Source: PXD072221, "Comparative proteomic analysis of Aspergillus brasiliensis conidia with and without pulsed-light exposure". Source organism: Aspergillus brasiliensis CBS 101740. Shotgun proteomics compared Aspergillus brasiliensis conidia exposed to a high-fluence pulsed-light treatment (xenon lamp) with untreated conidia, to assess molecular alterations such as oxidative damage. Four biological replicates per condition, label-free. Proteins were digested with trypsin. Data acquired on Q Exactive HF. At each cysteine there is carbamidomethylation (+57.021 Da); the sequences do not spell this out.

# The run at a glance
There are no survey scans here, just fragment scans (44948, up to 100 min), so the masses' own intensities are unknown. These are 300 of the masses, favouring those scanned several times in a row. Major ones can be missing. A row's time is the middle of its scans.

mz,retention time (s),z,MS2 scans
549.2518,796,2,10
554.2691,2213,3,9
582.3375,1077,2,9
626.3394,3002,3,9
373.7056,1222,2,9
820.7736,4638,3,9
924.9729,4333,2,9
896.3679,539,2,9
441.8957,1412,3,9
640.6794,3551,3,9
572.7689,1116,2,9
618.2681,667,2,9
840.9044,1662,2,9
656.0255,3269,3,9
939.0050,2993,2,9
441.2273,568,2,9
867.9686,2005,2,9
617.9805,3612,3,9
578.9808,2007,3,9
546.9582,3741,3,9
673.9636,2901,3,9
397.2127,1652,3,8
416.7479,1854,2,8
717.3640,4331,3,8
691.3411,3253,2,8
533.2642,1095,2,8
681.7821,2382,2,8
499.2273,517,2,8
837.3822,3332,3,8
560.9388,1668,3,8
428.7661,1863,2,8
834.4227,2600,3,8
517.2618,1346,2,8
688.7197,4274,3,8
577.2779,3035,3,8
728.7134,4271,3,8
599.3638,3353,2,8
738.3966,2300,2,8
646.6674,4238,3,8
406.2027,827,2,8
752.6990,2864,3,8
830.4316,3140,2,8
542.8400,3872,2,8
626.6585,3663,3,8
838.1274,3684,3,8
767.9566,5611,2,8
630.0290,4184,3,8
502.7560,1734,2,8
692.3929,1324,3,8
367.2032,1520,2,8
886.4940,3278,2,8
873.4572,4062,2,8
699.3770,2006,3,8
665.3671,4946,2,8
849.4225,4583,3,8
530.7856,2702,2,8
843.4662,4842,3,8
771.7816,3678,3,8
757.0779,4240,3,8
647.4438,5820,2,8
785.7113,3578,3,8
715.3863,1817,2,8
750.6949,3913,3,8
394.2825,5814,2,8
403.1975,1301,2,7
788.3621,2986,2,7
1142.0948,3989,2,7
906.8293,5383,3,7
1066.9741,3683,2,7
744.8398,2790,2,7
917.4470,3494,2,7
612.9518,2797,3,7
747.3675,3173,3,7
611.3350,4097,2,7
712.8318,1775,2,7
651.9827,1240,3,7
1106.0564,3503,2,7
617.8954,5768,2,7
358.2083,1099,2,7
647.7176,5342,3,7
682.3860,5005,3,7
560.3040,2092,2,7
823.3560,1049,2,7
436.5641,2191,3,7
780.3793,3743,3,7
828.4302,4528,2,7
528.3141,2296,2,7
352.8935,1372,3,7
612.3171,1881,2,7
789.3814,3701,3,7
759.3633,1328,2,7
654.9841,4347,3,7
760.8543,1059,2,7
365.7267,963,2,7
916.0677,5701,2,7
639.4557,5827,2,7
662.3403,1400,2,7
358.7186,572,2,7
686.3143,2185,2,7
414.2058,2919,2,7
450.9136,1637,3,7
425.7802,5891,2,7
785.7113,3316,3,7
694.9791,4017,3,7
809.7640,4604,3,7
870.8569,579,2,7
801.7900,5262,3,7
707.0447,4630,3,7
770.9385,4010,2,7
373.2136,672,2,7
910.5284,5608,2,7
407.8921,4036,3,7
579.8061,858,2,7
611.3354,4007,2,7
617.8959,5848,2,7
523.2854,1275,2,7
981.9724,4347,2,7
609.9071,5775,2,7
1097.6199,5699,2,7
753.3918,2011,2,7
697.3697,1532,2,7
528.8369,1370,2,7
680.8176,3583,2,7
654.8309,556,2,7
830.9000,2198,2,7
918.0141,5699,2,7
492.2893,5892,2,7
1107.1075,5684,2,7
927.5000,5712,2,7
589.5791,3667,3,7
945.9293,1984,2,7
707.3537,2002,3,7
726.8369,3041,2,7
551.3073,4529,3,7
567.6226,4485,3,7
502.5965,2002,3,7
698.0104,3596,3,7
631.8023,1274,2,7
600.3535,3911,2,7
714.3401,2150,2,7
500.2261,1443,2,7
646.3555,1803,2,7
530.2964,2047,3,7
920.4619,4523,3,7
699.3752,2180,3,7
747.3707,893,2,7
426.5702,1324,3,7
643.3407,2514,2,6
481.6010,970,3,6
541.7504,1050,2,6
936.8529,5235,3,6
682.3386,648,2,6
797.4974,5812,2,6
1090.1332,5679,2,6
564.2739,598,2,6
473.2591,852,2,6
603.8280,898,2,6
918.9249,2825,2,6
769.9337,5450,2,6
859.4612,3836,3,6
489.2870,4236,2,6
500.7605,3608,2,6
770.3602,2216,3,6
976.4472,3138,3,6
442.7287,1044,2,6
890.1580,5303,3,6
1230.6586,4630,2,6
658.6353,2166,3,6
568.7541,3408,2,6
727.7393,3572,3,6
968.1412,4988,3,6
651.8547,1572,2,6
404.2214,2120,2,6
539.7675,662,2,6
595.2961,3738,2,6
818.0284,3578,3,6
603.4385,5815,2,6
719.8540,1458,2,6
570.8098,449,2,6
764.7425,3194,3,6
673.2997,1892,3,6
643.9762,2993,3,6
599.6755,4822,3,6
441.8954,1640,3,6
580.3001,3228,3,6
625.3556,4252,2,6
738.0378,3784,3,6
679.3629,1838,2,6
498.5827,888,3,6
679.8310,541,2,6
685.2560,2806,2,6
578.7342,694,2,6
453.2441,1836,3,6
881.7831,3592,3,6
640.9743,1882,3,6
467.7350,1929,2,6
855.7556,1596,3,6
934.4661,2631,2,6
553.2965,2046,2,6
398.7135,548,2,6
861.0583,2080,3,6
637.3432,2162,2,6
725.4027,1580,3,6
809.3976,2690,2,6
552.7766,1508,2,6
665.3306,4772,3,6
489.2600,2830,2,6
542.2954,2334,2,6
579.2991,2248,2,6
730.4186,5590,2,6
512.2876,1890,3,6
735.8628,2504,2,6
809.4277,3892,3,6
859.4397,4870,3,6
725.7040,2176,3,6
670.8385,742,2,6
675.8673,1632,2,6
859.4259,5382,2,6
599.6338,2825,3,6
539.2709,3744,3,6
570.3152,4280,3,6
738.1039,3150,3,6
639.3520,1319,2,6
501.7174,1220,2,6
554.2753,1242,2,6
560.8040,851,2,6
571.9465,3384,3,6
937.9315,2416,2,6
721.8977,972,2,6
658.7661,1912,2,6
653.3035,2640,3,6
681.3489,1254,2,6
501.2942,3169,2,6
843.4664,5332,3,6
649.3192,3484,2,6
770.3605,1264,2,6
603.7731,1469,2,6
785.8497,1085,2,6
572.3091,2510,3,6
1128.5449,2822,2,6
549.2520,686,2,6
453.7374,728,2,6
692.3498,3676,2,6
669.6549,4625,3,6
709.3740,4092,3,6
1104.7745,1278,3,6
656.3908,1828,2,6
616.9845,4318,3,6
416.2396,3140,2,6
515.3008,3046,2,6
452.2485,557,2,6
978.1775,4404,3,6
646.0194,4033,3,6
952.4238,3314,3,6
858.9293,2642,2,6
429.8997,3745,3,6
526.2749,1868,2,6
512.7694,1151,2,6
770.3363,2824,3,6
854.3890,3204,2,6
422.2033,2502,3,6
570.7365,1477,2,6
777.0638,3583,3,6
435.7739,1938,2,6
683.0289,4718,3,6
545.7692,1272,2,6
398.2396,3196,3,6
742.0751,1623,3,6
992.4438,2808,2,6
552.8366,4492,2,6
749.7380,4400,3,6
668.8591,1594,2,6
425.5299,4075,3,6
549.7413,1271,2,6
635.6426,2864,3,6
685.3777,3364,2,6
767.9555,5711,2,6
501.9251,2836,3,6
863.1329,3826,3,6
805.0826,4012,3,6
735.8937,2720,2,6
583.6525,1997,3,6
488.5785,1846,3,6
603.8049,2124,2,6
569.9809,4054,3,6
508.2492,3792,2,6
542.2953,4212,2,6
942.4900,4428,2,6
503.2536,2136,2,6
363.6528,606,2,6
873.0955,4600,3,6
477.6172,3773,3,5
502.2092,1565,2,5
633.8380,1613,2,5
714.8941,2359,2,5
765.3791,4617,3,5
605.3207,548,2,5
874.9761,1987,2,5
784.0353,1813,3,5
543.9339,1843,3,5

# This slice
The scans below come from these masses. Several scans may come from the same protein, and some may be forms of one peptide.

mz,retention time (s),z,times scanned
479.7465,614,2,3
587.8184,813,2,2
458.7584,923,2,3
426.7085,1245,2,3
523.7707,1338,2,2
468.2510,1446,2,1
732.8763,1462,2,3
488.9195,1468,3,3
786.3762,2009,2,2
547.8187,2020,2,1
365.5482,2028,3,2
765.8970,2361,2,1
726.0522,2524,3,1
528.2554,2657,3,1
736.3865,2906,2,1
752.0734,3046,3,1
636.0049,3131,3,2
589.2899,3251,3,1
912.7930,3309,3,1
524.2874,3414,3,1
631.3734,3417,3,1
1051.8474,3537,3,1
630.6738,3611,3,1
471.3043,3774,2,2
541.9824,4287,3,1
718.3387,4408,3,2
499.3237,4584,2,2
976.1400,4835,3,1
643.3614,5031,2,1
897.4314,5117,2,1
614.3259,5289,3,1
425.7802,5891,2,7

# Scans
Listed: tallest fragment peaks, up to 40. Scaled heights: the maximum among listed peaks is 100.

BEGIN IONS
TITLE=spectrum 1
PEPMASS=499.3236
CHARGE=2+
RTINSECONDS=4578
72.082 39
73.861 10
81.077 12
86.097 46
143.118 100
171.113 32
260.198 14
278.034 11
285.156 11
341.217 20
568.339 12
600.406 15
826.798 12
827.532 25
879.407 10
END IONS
Ion assignments: 260.20 [y2], 600.41 [y5], 827.53 [y7], 171.11 [b2], 285.16 [b3], 143.12 [a2], 341.22 [int NLL], 72.08 [imm. V], 86.10 [imm. L/I]
Peptide: AVNLLNLLK [99%]
From: EDC4-like protein pdc1 beta-propeller domain-containing protein (ASPBRDRAFT_42762, A0A1L9UMN5)

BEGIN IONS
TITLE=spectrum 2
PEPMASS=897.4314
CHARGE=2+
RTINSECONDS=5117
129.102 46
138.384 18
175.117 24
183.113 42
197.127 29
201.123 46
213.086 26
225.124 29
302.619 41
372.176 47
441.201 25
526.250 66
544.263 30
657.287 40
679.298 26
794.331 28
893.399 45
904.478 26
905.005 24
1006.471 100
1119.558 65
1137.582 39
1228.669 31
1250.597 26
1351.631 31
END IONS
Ion assignments: 175.12 [y1], 679.30 [y6], 794.33 [y7], 893.40 [y8], 1006.47 [y9], 1119.56 [y10], 1250.60 [y11], 1351.63 [y12], 372.18 [b3], 544.26 [b5], 225.12 [b2-H2O], 526.25 [b5-H2O], 657.29 [b6-H2O]
Peptide: (ac)-SLEATMIIVDNSESSR [99%]
From: VWFA domain-containing protein (ASPBRDRAFT_132023, A0A1L9UBC7)

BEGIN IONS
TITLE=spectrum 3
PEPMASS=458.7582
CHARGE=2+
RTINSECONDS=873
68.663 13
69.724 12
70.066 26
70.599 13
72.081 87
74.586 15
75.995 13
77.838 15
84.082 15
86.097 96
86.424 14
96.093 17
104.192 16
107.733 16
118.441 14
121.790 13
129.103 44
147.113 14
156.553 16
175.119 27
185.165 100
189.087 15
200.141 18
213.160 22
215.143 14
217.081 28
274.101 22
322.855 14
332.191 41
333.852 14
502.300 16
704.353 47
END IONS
Ion assignments: 147.11 [y1], 332.19 [y3], 502.30 [y5], 704.35 [y7], 213.16 [b2], 129.10 [y1-H2O], 185.17 [a2], 274.10 [int SDA], 72.08 [imm. V], 84.08 [imm. K-NH3], 86.10 [imm. L/I]
Peptide: VLSDAVGQK [60%]
From: EDC4-like protein pdc1 beta-propeller domain-containing protein (ASPBRDRAFT_42762, A0A1L9UMN5), if the peptide is right

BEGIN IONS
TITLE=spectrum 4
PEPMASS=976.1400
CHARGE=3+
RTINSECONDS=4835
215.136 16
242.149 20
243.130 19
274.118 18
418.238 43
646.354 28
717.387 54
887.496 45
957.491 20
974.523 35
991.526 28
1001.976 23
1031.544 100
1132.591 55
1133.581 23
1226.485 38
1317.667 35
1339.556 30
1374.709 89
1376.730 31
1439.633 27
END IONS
Ion assignments: 418.24 [y4], 646.35 [y6], 717.39 [y7], 887.50 [y9], 974.52 [y10], 1031.54 [y11], 1132.59 [y12], 1317.67 [y15], 1374.71 [y16], 1226.49 [b12], 1339.56 [b13], 957.49 [y10-NH3], 242.15 [int GIA]
Peptide: SSGGSNSEEYDLLVIGGGATGSGIALDAATR with an M+1 precursor [90%]
From: Glycerol-3-phosphate dehydrogenase (ASPBRDRAFT_122007, A0A1L9URF5)

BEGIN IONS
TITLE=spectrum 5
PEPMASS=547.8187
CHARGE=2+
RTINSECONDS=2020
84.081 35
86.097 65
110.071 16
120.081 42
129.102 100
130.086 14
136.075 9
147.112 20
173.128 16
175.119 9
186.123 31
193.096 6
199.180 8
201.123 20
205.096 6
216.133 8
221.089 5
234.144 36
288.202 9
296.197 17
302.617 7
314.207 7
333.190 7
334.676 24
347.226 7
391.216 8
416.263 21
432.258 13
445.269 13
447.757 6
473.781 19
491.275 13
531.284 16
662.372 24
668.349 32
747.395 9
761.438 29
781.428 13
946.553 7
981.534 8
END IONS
Ion assignments: 175.12 [y1], 416.26 [y4], 531.28 [y5], 668.35 [y6], 334.68 [y6^2+], 781.43 [y7], 391.22 [y7^2+], 447.76 [y8^2+], 981.53 [y9], 491.28 [y9^2+], 201.12 [b2], 314.21 [b3], 296.20 [b3-H2O], 173.13 [a2], 86.10 [imm. L/I], 110.07 [imm. H]
Peptide: ISLIHDGLAR [98%]
From: 40S ribosomal protein S12 (ASPBRDRAFT_197296, A0A1L9UG09)
Probable co-eluting peptide: FGKVDSLLSK, charge 2, m/z 547.32; its peaks: 147.11 [y1], 205.10 [b2], 234.14 [y2], 333.19 [b3], 347.23 [y3], 432.26 [b4], 662.37 [y6], 747.40 [b7], 761.44 [y7], 946.55 [y9]

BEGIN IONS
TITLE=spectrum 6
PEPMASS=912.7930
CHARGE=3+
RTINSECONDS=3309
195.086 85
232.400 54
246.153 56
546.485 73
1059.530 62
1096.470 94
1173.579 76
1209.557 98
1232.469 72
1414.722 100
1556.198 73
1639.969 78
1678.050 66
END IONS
Ion assignments: 1059.53 [y10], 1173.58 [y11], 1414.72 [y14], 195.09 [b2], 1096.47 [b10], 1209.56 [b11]
Peptide: GHLDNISNNMLIGAINAENGEANKVK [60%]
From: Aconitate hydratase, mitochondrial (ASPBRDRAFT_40905, A0A1L9UNG2), if the peptide is right

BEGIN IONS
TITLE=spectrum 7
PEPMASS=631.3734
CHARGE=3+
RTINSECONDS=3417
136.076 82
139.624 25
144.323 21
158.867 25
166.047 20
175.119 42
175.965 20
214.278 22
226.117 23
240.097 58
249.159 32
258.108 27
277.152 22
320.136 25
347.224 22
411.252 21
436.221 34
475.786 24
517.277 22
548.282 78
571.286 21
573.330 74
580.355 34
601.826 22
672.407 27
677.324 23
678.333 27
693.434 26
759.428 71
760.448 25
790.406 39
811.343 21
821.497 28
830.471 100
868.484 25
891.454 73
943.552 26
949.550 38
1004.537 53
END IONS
Ion assignments: 175.12 [y1], 573.33 [y5], 672.41 [y6], 759.43 [y7], 830.47 [y8], 943.55 [y9], 580.36 [b5], 693.43 [b6], 347.22 [b6^2+], 821.50 [b7], 411.25 [b7^2+], 949.55 [b8], 760.45 [b14^2+]
Peptide: IRPVNIQQLASVTVTPR [99%]
From: DNA damage-binding protein 1 (ASPBRDRAFT_122411, A0A1L9UP73)

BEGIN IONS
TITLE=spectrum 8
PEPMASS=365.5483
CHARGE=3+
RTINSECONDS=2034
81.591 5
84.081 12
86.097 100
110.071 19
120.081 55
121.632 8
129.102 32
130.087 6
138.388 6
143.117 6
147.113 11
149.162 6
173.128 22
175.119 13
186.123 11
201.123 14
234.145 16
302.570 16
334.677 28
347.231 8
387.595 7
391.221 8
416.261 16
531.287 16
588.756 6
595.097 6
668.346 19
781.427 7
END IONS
Same neutral mass as scan 5, at another charge and at about the same time. Shared peaks include scan 5's b2, y1, y4, y5, y6, y6^2+, y7 and y7^2+.
Ion assignments: 175.12 [y1], 416.26 [y4], 531.29 [y5], 668.35 [y6], 334.68 [y6^2+], 781.43 [y7], 391.22 [y7^2+], 201.12 [b2], 173.13 [a2], 86.10 [imm. L/I], 110.07 [imm. H]
Peptide: ISLIHDGLAR [99%]
From: 40S ribosomal protein S12 (ASPBRDRAFT_197296, A0A1L9UG09)

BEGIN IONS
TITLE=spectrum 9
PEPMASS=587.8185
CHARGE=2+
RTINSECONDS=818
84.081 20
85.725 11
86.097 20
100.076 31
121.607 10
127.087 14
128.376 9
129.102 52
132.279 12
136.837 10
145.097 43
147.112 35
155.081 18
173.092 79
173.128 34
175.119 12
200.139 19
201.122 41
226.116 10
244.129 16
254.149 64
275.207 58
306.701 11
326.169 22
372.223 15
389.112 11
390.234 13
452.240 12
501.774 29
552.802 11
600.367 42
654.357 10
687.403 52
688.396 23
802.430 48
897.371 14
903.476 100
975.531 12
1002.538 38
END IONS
Ion assignments: 147.11 [y1], 275.21 [y2], 390.23 [y3], 600.37 [y5], 687.40 [y6], 802.43 [y7], 903.48 [y8], 452.24 [y8^2+], 1002.54 [y9], 501.77 [y9^2+], 173.09 [b2], 129.10 [y1-H2O], 372.22 [y3-H2O], 155.08 [b2-H2O], 254.15 [b3-H2O], 145.10 [a2], 173.13 [int TV-CO], 201.12 [int TV], 244.13 [int DK], 326.17 [int PLD], 84.08 [imm. K-NH3], 86.10 [imm. L/I]
Peptide: ATVTDSPLDKK [99%]
From: Aconitate hydratase, mitochondrial (ASPBRDRAFT_40905, A0A1L9UNG2)

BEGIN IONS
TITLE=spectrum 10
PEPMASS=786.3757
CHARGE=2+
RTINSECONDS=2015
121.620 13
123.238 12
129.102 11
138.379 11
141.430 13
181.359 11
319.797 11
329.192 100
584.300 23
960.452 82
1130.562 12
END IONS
Ion assignments: 329.19 [y3], 960.45 [y9], 1130.56 [y11]
Peptide: APSGEGLPAQGYDPGR [60%]
From: Aconitate hydratase, mitochondrial (ASPBRDRAFT_40905, A0A1L9UNG2), if the peptide is right

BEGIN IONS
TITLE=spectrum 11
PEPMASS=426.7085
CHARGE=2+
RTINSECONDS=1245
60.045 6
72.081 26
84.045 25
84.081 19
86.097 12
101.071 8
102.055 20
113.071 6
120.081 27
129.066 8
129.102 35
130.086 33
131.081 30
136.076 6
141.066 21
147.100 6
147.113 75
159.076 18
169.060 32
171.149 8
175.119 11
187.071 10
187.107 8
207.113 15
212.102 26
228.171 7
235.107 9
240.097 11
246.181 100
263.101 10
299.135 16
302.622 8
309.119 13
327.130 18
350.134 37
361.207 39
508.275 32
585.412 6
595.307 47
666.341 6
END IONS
Ion assignments: 147.11 [y1], 246.18 [y2], 361.21 [y3], 508.28 [y4], 595.31 [y5], 666.34 [y6], 187.07 [b2], 129.10 [y1-H2O], 130.09 [y1-NH3], 228.17 [y2-H2O], 169.06 [b2-H2O], 240.10 [b3-H2O], 327.13 [b4-H2O], 102.06 [a1], 159.08 [a2], 101.07 [int GA-CO], 129.07 [int GA], 207.11 [int SF-CO], 235.11 [int SF], 263.10 [int FD], 350.13 [int SFD], 60.05 [imm. S], 72.08 [imm. V], 84.05 [imm. E-H2O], 84.08 [imm. K-NH3], 120.08 [imm. F]
Peptide: EGASFDVK [99%]
From: Aconitate hydratase, mitochondrial (ASPBRDRAFT_40905, A0A1L9UNG2)

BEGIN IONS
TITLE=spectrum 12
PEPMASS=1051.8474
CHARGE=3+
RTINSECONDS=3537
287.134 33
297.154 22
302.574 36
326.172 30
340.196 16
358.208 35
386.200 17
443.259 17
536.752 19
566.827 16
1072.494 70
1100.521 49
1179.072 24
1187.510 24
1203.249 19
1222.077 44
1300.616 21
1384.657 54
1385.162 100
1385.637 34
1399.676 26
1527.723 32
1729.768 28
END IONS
Ion assignments: 1072.49 [y9], 536.75 [y9^2+], 1187.51 [y10], 1300.62 [y11], 1399.68 [y12], 1527.72 [y14], 1729.77 [y16], 1100.52 [y22^2+], 1222.08 [y25^2+], 1384.66 [y28^2+], 386.20 [b5], 297.15 [b4-H2O], 358.21 [a5], 326.17 [int PDI], 1385.16 [y28^2+ isotope]
Peptide: GVTGAPDISGVGGSGLVSDGAVLDGSCQTHQVR [90%]
From: Glycerol-3-phosphate dehydrogenase (ASPBRDRAFT_122007, A0A1L9URF5)

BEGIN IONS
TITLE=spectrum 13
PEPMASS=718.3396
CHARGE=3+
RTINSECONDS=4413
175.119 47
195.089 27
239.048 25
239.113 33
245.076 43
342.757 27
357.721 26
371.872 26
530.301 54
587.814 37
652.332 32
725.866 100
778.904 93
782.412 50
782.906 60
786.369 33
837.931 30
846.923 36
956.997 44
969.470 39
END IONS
Ion assignments: 175.12 [y1], 530.30 [y8^2+], 587.81 [y9^2+], 652.33 [y10^2+], 725.87 [y11^2+], 782.41 [y12^2+], 837.93 [y13-H2O^2+], 245.08 [int DE]
Peptide: ESDEELFEDEPIEFIRR [90%]
From: Importin N-terminal domain-containing protein (ASPBRDRAFT_132044, A0A1L9UC04)

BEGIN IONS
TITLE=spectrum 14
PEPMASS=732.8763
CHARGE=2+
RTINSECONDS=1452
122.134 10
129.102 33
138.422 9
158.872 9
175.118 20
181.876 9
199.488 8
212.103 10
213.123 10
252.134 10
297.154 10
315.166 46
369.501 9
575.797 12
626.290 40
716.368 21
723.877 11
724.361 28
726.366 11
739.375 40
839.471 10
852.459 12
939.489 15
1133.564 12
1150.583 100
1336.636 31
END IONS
Ion assignments: 175.12 [y1], 626.29 [y5], 739.38 [y6], 852.46 [y7], 939.49 [y8], 1150.58 [y10], 575.80 [y10^2+], 1336.64 [y12], 315.17 [b3], 726.37 [b7], 839.47 [b8], 1133.56 [y10-NH3], 297.15 [b3-H2O], 723.88 [parent-H2O^2+], 724.36 [parent-NH3^2+], 212.10 [int PN]
Peptide: KGEPNSIISSYNR [99%]
From: Aconitate hydratase, mitochondrial (ASPBRDRAFT_40905, A0A1L9UNG2)

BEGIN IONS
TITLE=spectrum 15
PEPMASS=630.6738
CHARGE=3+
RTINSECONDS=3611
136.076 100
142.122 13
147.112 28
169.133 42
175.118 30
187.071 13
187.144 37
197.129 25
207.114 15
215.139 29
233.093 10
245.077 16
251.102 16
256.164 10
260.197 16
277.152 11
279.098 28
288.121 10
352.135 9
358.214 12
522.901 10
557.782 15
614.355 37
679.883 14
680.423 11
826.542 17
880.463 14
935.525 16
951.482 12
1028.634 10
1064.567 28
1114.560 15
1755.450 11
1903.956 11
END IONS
Ion assignments: 147.11 [y1], 260.20 [y2], 187.14 [y3^2+], 826.54 [y7], 1028.63 [y9], 679.88 [y12^2+], 215.14 [b2], 880.46 [y16-NH3^2+], 197.13 [b2-H2O], 288.12 [int TGE]
Peptide: LTGEMSGWTTPKDIILK [90%]
From: Aconitate hydratase, mitochondrial (ASPBRDRAFT_40905, A0A1L9UNG2)

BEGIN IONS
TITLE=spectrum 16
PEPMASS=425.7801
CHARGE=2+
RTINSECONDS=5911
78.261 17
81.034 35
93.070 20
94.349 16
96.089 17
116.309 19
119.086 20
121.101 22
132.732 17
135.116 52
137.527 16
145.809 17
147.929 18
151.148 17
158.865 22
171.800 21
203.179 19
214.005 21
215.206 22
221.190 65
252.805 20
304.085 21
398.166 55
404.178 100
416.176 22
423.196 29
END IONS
Ion assignments: no ion series assigned
Peptide: unidentified

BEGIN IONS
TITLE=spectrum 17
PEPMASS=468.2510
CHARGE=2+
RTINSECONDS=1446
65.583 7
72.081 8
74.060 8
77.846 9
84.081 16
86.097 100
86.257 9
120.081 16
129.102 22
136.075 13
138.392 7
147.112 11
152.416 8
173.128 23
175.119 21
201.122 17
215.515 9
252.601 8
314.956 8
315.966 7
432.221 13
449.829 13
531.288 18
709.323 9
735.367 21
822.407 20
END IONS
Ion assignments: 175.12 [y1], 432.22 [y3], 531.29 [y4], 735.37 [y6], 822.41 [y7], 201.12 [b2], 173.13 [a2], 72.08 [imm. V], 86.10 [imm. L/I], 120.08 [imm. F]
Peptide: ISGFVQER [98%]
From: Importin N-terminal domain-containing protein (ASPBRDRAFT_132044, A0A1L9UC04)

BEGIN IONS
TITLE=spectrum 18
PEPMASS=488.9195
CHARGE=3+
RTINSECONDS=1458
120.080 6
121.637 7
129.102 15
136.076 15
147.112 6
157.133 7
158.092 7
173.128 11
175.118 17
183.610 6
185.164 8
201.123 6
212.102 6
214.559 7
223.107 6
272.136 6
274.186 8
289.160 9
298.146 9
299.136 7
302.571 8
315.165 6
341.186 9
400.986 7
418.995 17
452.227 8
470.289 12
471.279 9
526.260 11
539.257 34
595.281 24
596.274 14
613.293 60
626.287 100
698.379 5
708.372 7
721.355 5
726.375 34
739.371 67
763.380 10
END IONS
The same neutral mass as scan 14, at another charge and at about the same time. Recurring here: scan 14's b3, b7, y1, y5 and y6.
Ion assignments: 175.12 [y1], 289.16 [y2], 452.23 [y3], 539.26 [y4], 626.29 [y5], 739.37 [y6], 315.17 [b3], 526.26 [b5], 613.29 [b6], 726.38 [b7], 158.09 [y1-NH3], 272.14 [y2-NH3], 721.36 [y6-H2O], 595.28 [b6-H2O], 708.37 [b7-H2O], 698.38 [a7], 173.13 [int SI-CO], 201.12 [int SI], 212.10 [int PN], 299.14 [int PNS], 136.08 [imm. Y]
Peptide: KGEPNSIISSYNR [99%]
From: Aconitate hydratase, mitochondrial (ASPBRDRAFT_40905, A0A1L9UNG2)

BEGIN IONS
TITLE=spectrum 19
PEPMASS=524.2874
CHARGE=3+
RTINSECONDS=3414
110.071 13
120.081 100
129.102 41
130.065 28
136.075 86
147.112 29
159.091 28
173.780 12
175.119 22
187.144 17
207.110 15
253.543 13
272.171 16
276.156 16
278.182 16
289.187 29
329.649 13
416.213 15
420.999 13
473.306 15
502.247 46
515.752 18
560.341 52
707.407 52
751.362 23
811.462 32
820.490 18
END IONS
Ion assignments: 147.11 [y1], 289.19 [y3], 473.31 [y5], 560.34 [y6], 707.41 [y7], 820.49 [y8], 416.21 [b4], 751.36 [b7], 129.10 [y1-H2O], 120.08 [imm. F], 136.08 [imm. Y]
Peptide: AKDTATYLFSAIAAK [99%]
From: Importin N-terminal domain-containing protein (ASPBRDRAFT_132044, A0A1L9UC04)

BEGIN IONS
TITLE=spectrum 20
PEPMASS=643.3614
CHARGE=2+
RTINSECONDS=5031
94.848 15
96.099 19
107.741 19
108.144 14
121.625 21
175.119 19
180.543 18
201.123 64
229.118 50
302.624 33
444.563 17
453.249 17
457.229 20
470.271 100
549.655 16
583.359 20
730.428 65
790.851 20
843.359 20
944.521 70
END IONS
Ion assignments: no ion series assigned
Peptide: unidentified

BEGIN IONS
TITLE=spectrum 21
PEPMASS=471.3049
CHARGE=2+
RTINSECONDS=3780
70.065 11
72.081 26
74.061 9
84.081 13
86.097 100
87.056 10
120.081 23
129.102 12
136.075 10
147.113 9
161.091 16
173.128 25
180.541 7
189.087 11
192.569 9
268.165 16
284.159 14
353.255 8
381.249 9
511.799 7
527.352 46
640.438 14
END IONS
Ion assignments: 147.11 [y1], 527.35 [y5], 640.44 [y6], 189.09 [b2], 129.10 [y1-H2O], 284.16 [b3-H2O], 74.06 [a1], 161.09 [a2], 268.17 [int LPG], 381.25 [int LLPG], 70.07 [imm. P], 84.08 [imm. K-NH3], 86.10 [imm. L/I]
Peptide: TSLLPGLLK [99%]
From: Phenylalanine--tRNA ligase beta subunit (ASPBRDRAFT_44677, A0A1L9UFR1)

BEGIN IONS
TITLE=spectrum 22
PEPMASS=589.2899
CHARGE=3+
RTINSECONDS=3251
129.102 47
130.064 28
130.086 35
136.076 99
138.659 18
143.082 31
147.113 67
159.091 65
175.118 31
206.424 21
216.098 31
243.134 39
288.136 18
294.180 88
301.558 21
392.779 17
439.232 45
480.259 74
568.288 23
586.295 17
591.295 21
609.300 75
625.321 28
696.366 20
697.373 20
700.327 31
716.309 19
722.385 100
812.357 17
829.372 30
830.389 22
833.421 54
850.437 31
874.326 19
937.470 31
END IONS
Ion assignments: 147.11 [y1], 294.18 [y2], 480.26 [y3], 609.30 [y4], 722.39 [y5], 850.44 [y6], 937.47 [y7], 439.23 [b4], 586.30 [b5], 829.37 [b7], 129.10 [y1-H2O], 130.09 [y1-NH3], 591.30 [y4-H2O], 833.42 [y6-NH3], 568.29 [b5-H2O], 812.36 [b7-NH3], 216.10 [int SQ], 243.13 [int IE], 159.09 [imm. W]
Peptide: LSHTFNESQIEWFK [99%]
From: Aconitate hydratase, mitochondrial (ASPBRDRAFT_40905, A0A1L9UNG2)

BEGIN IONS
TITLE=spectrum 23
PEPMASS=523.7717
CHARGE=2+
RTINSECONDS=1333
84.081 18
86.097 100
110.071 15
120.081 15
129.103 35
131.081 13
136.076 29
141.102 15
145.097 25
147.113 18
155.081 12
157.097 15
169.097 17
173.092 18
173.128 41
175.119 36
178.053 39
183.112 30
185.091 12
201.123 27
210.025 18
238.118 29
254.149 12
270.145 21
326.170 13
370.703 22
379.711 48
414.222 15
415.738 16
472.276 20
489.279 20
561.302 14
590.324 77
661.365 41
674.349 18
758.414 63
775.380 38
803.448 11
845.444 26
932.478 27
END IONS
Compared with scan 9, this peptide measures about 128.09 Da lighter. Shared peaks include that scan's b2 and y1. Moved by the same mass: that scan's y5 to 472.28 (y4 here), y8 to 775.38 (y7 here).
Ion assignments: 147.11 [y1], 472.28 [y4], 775.38 [y7], 173.09 [b2], 129.10 [y1-H2O], 155.08 [b2-H2O], 254.15 [b3-H2O], 145.10 [a2], 326.17 [int PLD], 84.08 [imm. K-NH3], 86.10 [imm. L/I]
Peptide: ATVTDSPLDK [99%]
From: Aconitate hydratase, mitochondrial (ASPBRDRAFT_40905, A0A1L9UNG2)
Probable co-eluting peptide: LSSPATLNSR, charge 2, m/z 523.29; its peaks: 175.12 [y1], 201.12 [b2], 489.28 [y4], 590.32 [y5], 661.37 [y6], 758.41 [y7], 845.44 [y8], 932.48 [y9]

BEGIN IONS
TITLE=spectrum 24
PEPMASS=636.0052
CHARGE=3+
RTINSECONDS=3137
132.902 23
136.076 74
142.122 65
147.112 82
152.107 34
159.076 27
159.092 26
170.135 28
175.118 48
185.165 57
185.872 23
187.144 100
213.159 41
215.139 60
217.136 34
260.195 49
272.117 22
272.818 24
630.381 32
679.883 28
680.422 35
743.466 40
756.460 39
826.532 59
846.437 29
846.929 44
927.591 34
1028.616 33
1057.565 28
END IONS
Relative to scan 15, this peptide measures about 15.99 Da heavier. The peaks in common include scan 15's b2, y1, y2, y3^2+, y7, y9 and y12^2+.
Ion assignments: 147.11 [y1], 260.20 [y2], 187.14 [y3^2+], 826.53 [y7], 927.59 [y8], 1028.62 [y9], 679.88 [y12^2+], 846.44 [y15^2+], 215.14 [b2], 159.08 [int TG], 159.09 [imm. W]
Peptide: LTGEM(ox)SGWTTPKDIILK [99%]
From: Aconitate hydratase, mitochondrial (ASPBRDRAFT_40905, A0A1L9UNG2)

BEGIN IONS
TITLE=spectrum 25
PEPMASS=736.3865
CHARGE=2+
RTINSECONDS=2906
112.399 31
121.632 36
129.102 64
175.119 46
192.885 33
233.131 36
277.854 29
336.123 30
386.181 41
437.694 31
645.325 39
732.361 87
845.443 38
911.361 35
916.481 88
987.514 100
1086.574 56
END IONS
Ion assignments: 175.12 [y1], 645.33 [y6], 732.36 [y7], 845.44 [y8], 916.48 [y9], 987.51 [y10], 1086.57 [y11], 386.18 [b3]
Peptide: AWQVAALSSPTNAR [99%]
From: Glycerol-3-phosphate dehydrogenase (ASPBRDRAFT_122007, A0A1L9URF5)

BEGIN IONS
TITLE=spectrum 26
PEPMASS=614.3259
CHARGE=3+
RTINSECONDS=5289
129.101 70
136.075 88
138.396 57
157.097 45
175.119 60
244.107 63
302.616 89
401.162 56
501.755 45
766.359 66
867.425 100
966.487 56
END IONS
Ion assignments: 175.12 [y1], 867.43 [y7], 966.49 [y8], 157.10 [b2], 129.10 [a2], 136.08 [imm. Y]
Peptide: GVYLDTLLVTFVDETR [90%]
From: DNA damage-binding protein 1 (ASPBRDRAFT_122411, A0A1L9UP73)

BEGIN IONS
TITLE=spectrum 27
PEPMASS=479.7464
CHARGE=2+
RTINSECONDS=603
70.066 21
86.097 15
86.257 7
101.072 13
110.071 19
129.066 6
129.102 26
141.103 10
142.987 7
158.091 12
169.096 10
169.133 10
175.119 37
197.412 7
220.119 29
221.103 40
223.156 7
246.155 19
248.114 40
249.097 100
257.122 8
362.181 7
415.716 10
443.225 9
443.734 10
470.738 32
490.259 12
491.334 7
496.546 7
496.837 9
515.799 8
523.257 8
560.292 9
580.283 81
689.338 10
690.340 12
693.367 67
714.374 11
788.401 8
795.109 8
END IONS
Ion assignments: 175.12 [y1], 523.26 [y4], 580.28 [y5], 693.37 [y6], 415.72 [y7^2+], 158.09 [y1-NH3], 248.11 [b2-H2O], 249.10 [b2-NH3], 362.18 [b3-NH3], 101.07 [a1], 470.74 [parent-H2O^2+], 86.10 [imm. L/I], 110.07 [imm. H]
Peptide: QHIGNFSR [99%]
From: Aconitate hydratase, mitochondrial (ASPBRDRAFT_40905, A0A1L9UNG2)

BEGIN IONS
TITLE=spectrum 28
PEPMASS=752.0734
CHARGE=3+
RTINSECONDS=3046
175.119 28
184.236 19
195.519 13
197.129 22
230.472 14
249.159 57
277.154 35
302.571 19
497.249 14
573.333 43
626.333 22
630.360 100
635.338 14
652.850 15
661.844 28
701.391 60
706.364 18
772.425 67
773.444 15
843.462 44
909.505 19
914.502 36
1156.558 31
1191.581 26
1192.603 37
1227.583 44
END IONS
Ion assignments: 175.12 [y1], 573.33 [y5], 630.36 [y6], 701.39 [y7], 772.43 [y8], 843.46 [y9], 914.50 [y10], 635.34 [b12^2+], 706.36 [b14^2+], 626.33 [b12-H2O^2+], 661.84 [b13-H2O^2+]
Peptide: KIPELNTETAATAAAAAGPSTLR [90%]
From: EDC4-like protein pdc1 beta-propeller domain-containing protein (ASPBRDRAFT_42762, A0A1L9UMN5)

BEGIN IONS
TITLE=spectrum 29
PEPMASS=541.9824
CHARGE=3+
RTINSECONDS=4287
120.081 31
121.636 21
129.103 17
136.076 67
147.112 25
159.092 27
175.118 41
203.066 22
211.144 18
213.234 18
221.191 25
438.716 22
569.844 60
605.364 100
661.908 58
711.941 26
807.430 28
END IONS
Ion assignments: 175.12 [y1], 569.84 [y10^2+], 605.36 [y11^2+], 661.91 [y12^2+], 203.07 [b2], 211.14 [int PL], 159.09 [imm. W]
Peptide: SDVLAAWAGIRPLVR [90%]
From: Glycerol-3-phosphate dehydrogenase (ASPBRDRAFT_122007, A0A1L9URF5)

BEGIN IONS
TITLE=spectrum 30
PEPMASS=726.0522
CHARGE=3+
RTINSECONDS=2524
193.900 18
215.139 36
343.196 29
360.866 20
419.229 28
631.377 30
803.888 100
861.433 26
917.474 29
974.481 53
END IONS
Ion assignments: 803.89 [y14^2+], 974.48 [y17^2+], 343.20 [b3], 215.14 [int TI]
Peptide: VKDLIPGRDGQETEEFTIK with an M+1 precursor [60%]
From: Glycerol-3-phosphate dehydrogenase (ASPBRDRAFT_122007, A0A1L9URF5), if the peptide is right

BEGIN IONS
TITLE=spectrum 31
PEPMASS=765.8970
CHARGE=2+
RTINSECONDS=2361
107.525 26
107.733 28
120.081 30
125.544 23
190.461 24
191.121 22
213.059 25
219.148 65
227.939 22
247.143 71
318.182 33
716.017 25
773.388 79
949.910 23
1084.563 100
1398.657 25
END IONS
Ion assignments: 773.39 [y7], 1084.56 [y10], 247.14 [b2], 318.18 [b3], 219.15 [a2], 120.08 [imm. F]
Peptide: FVAEPTLPQQSSAR [90%]
From: Ino eighty subunit 1 (ASPBRDRAFT_31020, A0A1L9UHX9)

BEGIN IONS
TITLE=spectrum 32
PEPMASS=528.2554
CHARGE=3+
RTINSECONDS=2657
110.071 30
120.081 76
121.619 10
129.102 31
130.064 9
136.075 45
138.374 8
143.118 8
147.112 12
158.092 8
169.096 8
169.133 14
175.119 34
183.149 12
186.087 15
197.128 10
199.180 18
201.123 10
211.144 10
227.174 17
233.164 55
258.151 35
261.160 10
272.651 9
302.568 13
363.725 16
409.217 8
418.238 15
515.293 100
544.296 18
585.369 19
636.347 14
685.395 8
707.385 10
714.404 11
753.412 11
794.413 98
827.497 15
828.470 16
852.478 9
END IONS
Ion assignments: 175.12 [y1], 418.24 [y4], 515.29 [y5], 258.15 [y5^2+], 685.40 [y7], 186.09 [b2], 158.09 [a2], 120.08 [imm. F], 136.08 [imm. Y]
Peptide: NAFTGEYDAVPATAR [90%]
From: Aconitate hydratase, mitochondrial (ASPBRDRAFT_40905, A0A1L9UNG2)

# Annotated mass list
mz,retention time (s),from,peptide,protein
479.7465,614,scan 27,QHIGNFSR,"Aconitate hydratase, mitochondrial (A0A1L9UNG2)"
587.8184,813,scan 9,ATVTDSPLDKK,"Aconitate hydratase, mitochondrial (A0A1L9UNG2)"
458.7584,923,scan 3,VLSDAVGQK (uncertain),"EDC4-like protein pdc1 beta-propeller domain-containing protein (A0A1L9UMN5), if the peptide is right"
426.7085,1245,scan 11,EGASFDVK,"Aconitate hydratase, mitochondrial (A0A1L9UNG2)"
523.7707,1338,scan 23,ATVTDSPLDK,"Aconitate hydratase, mitochondrial (A0A1L9UNG2)"
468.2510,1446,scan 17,ISGFVQER,Importin N-terminal domain-containing protein (A0A1L9UC04)
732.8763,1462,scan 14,KGEPNSIISSYNR,"Aconitate hydratase, mitochondrial (A0A1L9UNG2)"
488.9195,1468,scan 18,KGEPNSIISSYNR,"Aconitate hydratase, mitochondrial (A0A1L9UNG2)"
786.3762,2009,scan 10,APSGEGLPAQGYDPGR (uncertain),"Aconitate hydratase, mitochondrial (A0A1L9UNG2), if the peptide is right"
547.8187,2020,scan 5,ISLIHDGLAR,40S ribosomal protein S12 (A0A1L9UG09)
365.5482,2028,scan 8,ISLIHDGLAR,40S ribosomal protein S12 (A0A1L9UG09)
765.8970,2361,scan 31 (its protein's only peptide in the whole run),FVAEPTLPQQSSAR,Ino eighty subunit 1 (A0A1L9UHX9) (rests on one peptide)
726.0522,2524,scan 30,VKDLIPGRDGQETEEFTIK with an M+1 precursor (uncertain),"Glycerol-3-phosphate dehydrogenase (A0A1L9URF5), if the peptide is right"
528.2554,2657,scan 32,NAFTGEYDAVPATAR,"Aconitate hydratase, mitochondrial (A0A1L9UNG2)"
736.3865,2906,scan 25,AWQVAALSSPTNAR,Glycerol-3-phosphate dehydrogenase (A0A1L9URF5)
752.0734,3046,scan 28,KIPELNTETAATAAAAAGPSTLR,EDC4-like protein pdc1 beta-propeller domain-containing protein (A0A1L9UMN5)
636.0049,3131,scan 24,LTGEM(ox)SGWTTPKDIILK,"Aconitate hydratase, mitochondrial (A0A1L9UNG2)"
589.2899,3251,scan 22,LSHTFNESQIEWFK,"Aconitate hydratase, mitochondrial (A0A1L9UNG2)"
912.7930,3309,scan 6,GHLDNISNNMLIGAINAENGEANKVK (uncertain),"Aconitate hydratase, mitochondrial (A0A1L9UNG2), if the peptide is right"
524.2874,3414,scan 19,AKDTATYLFSAIAAK,Importin N-terminal domain-containing protein (A0A1L9UC04)
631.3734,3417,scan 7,IRPVNIQQLASVTVTPR,DNA damage-binding protein 1 (A0A1L9UP73)
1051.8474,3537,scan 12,GVTGAPDISGVGGSGLVSDGAVLDGSCQTHQVR,Glycerol-3-phosphate dehydrogenase (A0A1L9URF5)
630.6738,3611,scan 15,LTGEMSGWTTPKDIILK,"Aconitate hydratase, mitochondrial (A0A1L9UNG2)"
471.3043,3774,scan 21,TSLLPGLLK,Phenylalanine--tRNA ligase beta subunit (A0A1L9UFR1)
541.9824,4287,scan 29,SDVLAAWAGIRPLVR,Glycerol-3-phosphate dehydrogenase (A0A1L9URF5)
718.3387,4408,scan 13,ESDEELFEDEPIEFIRR,Importin N-terminal domain-containing protein (A0A1L9UC04)
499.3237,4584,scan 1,AVNLLNLLK,EDC4-like protein pdc1 beta-propeller domain-containing protein (A0A1L9UMN5)
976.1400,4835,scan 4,SSGGSNSEEYDLLVIGGGATGSGIALDAATR with an M+1 precursor,Glycerol-3-phosphate dehydrogenase (A0A1L9URF5)
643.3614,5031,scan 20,unknown,-
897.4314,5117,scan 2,(ac)-SLEATMIIVDNSESSR,VWFA domain-containing protein (A0A1L9UBC7)
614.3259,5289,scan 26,GVYLDTLLVTFVDETR,DNA damage-binding protein 1 (A0A1L9UP73)
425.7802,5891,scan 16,unknown,-

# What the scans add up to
- Scans 1 and 28: 2 peptides of EDC4-like protein pdc1 beta-propeller domain-containing protein (ASPBRDRAFT_42762, A0A1L9UMN5). These scans cover residues 130-138 and 1014-1036 of its 1544 residues. Scan 3 may belong here too.
- Scans 4, 12, 25 and 29: 4 peptides of Glycerol-3-phosphate dehydrogenase (ASPBRDRAFT_122007, A0A1L9URF5). These scans cover residues 75-105, 407-421, 476-508 and 545-558 of its 711 residues. Scan 30 may belong here too.
- Scans 7 and 26: 2 peptides of DNA damage-binding protein 1 (ASPBRDRAFT_122411, A0A1L9UP73). These scans cover residues 448-463 and 1019-1035 of its 1140 residues.
- Scans 9, 11, 14, 15, 18, 22, 23, 24, 27 and 32: 8 peptides of Aconitate hydratase, mitochondrial (ASPBRDRAFT_40905, A0A1L9UNG2). These scans cover residues 2-12, 215-231, 294-301, 443-455, 615-629 and 726-747 of its 760 residues. Scans 6 and 10 may belong here too.
- Scans 13, 17 and 19: 3 peptides of Importin N-terminal domain-containing protein (ASPBRDRAFT_132044, A0A1L9UC04). These scans cover residues 351-367, 421-435 and 941-948 of its 962 residues.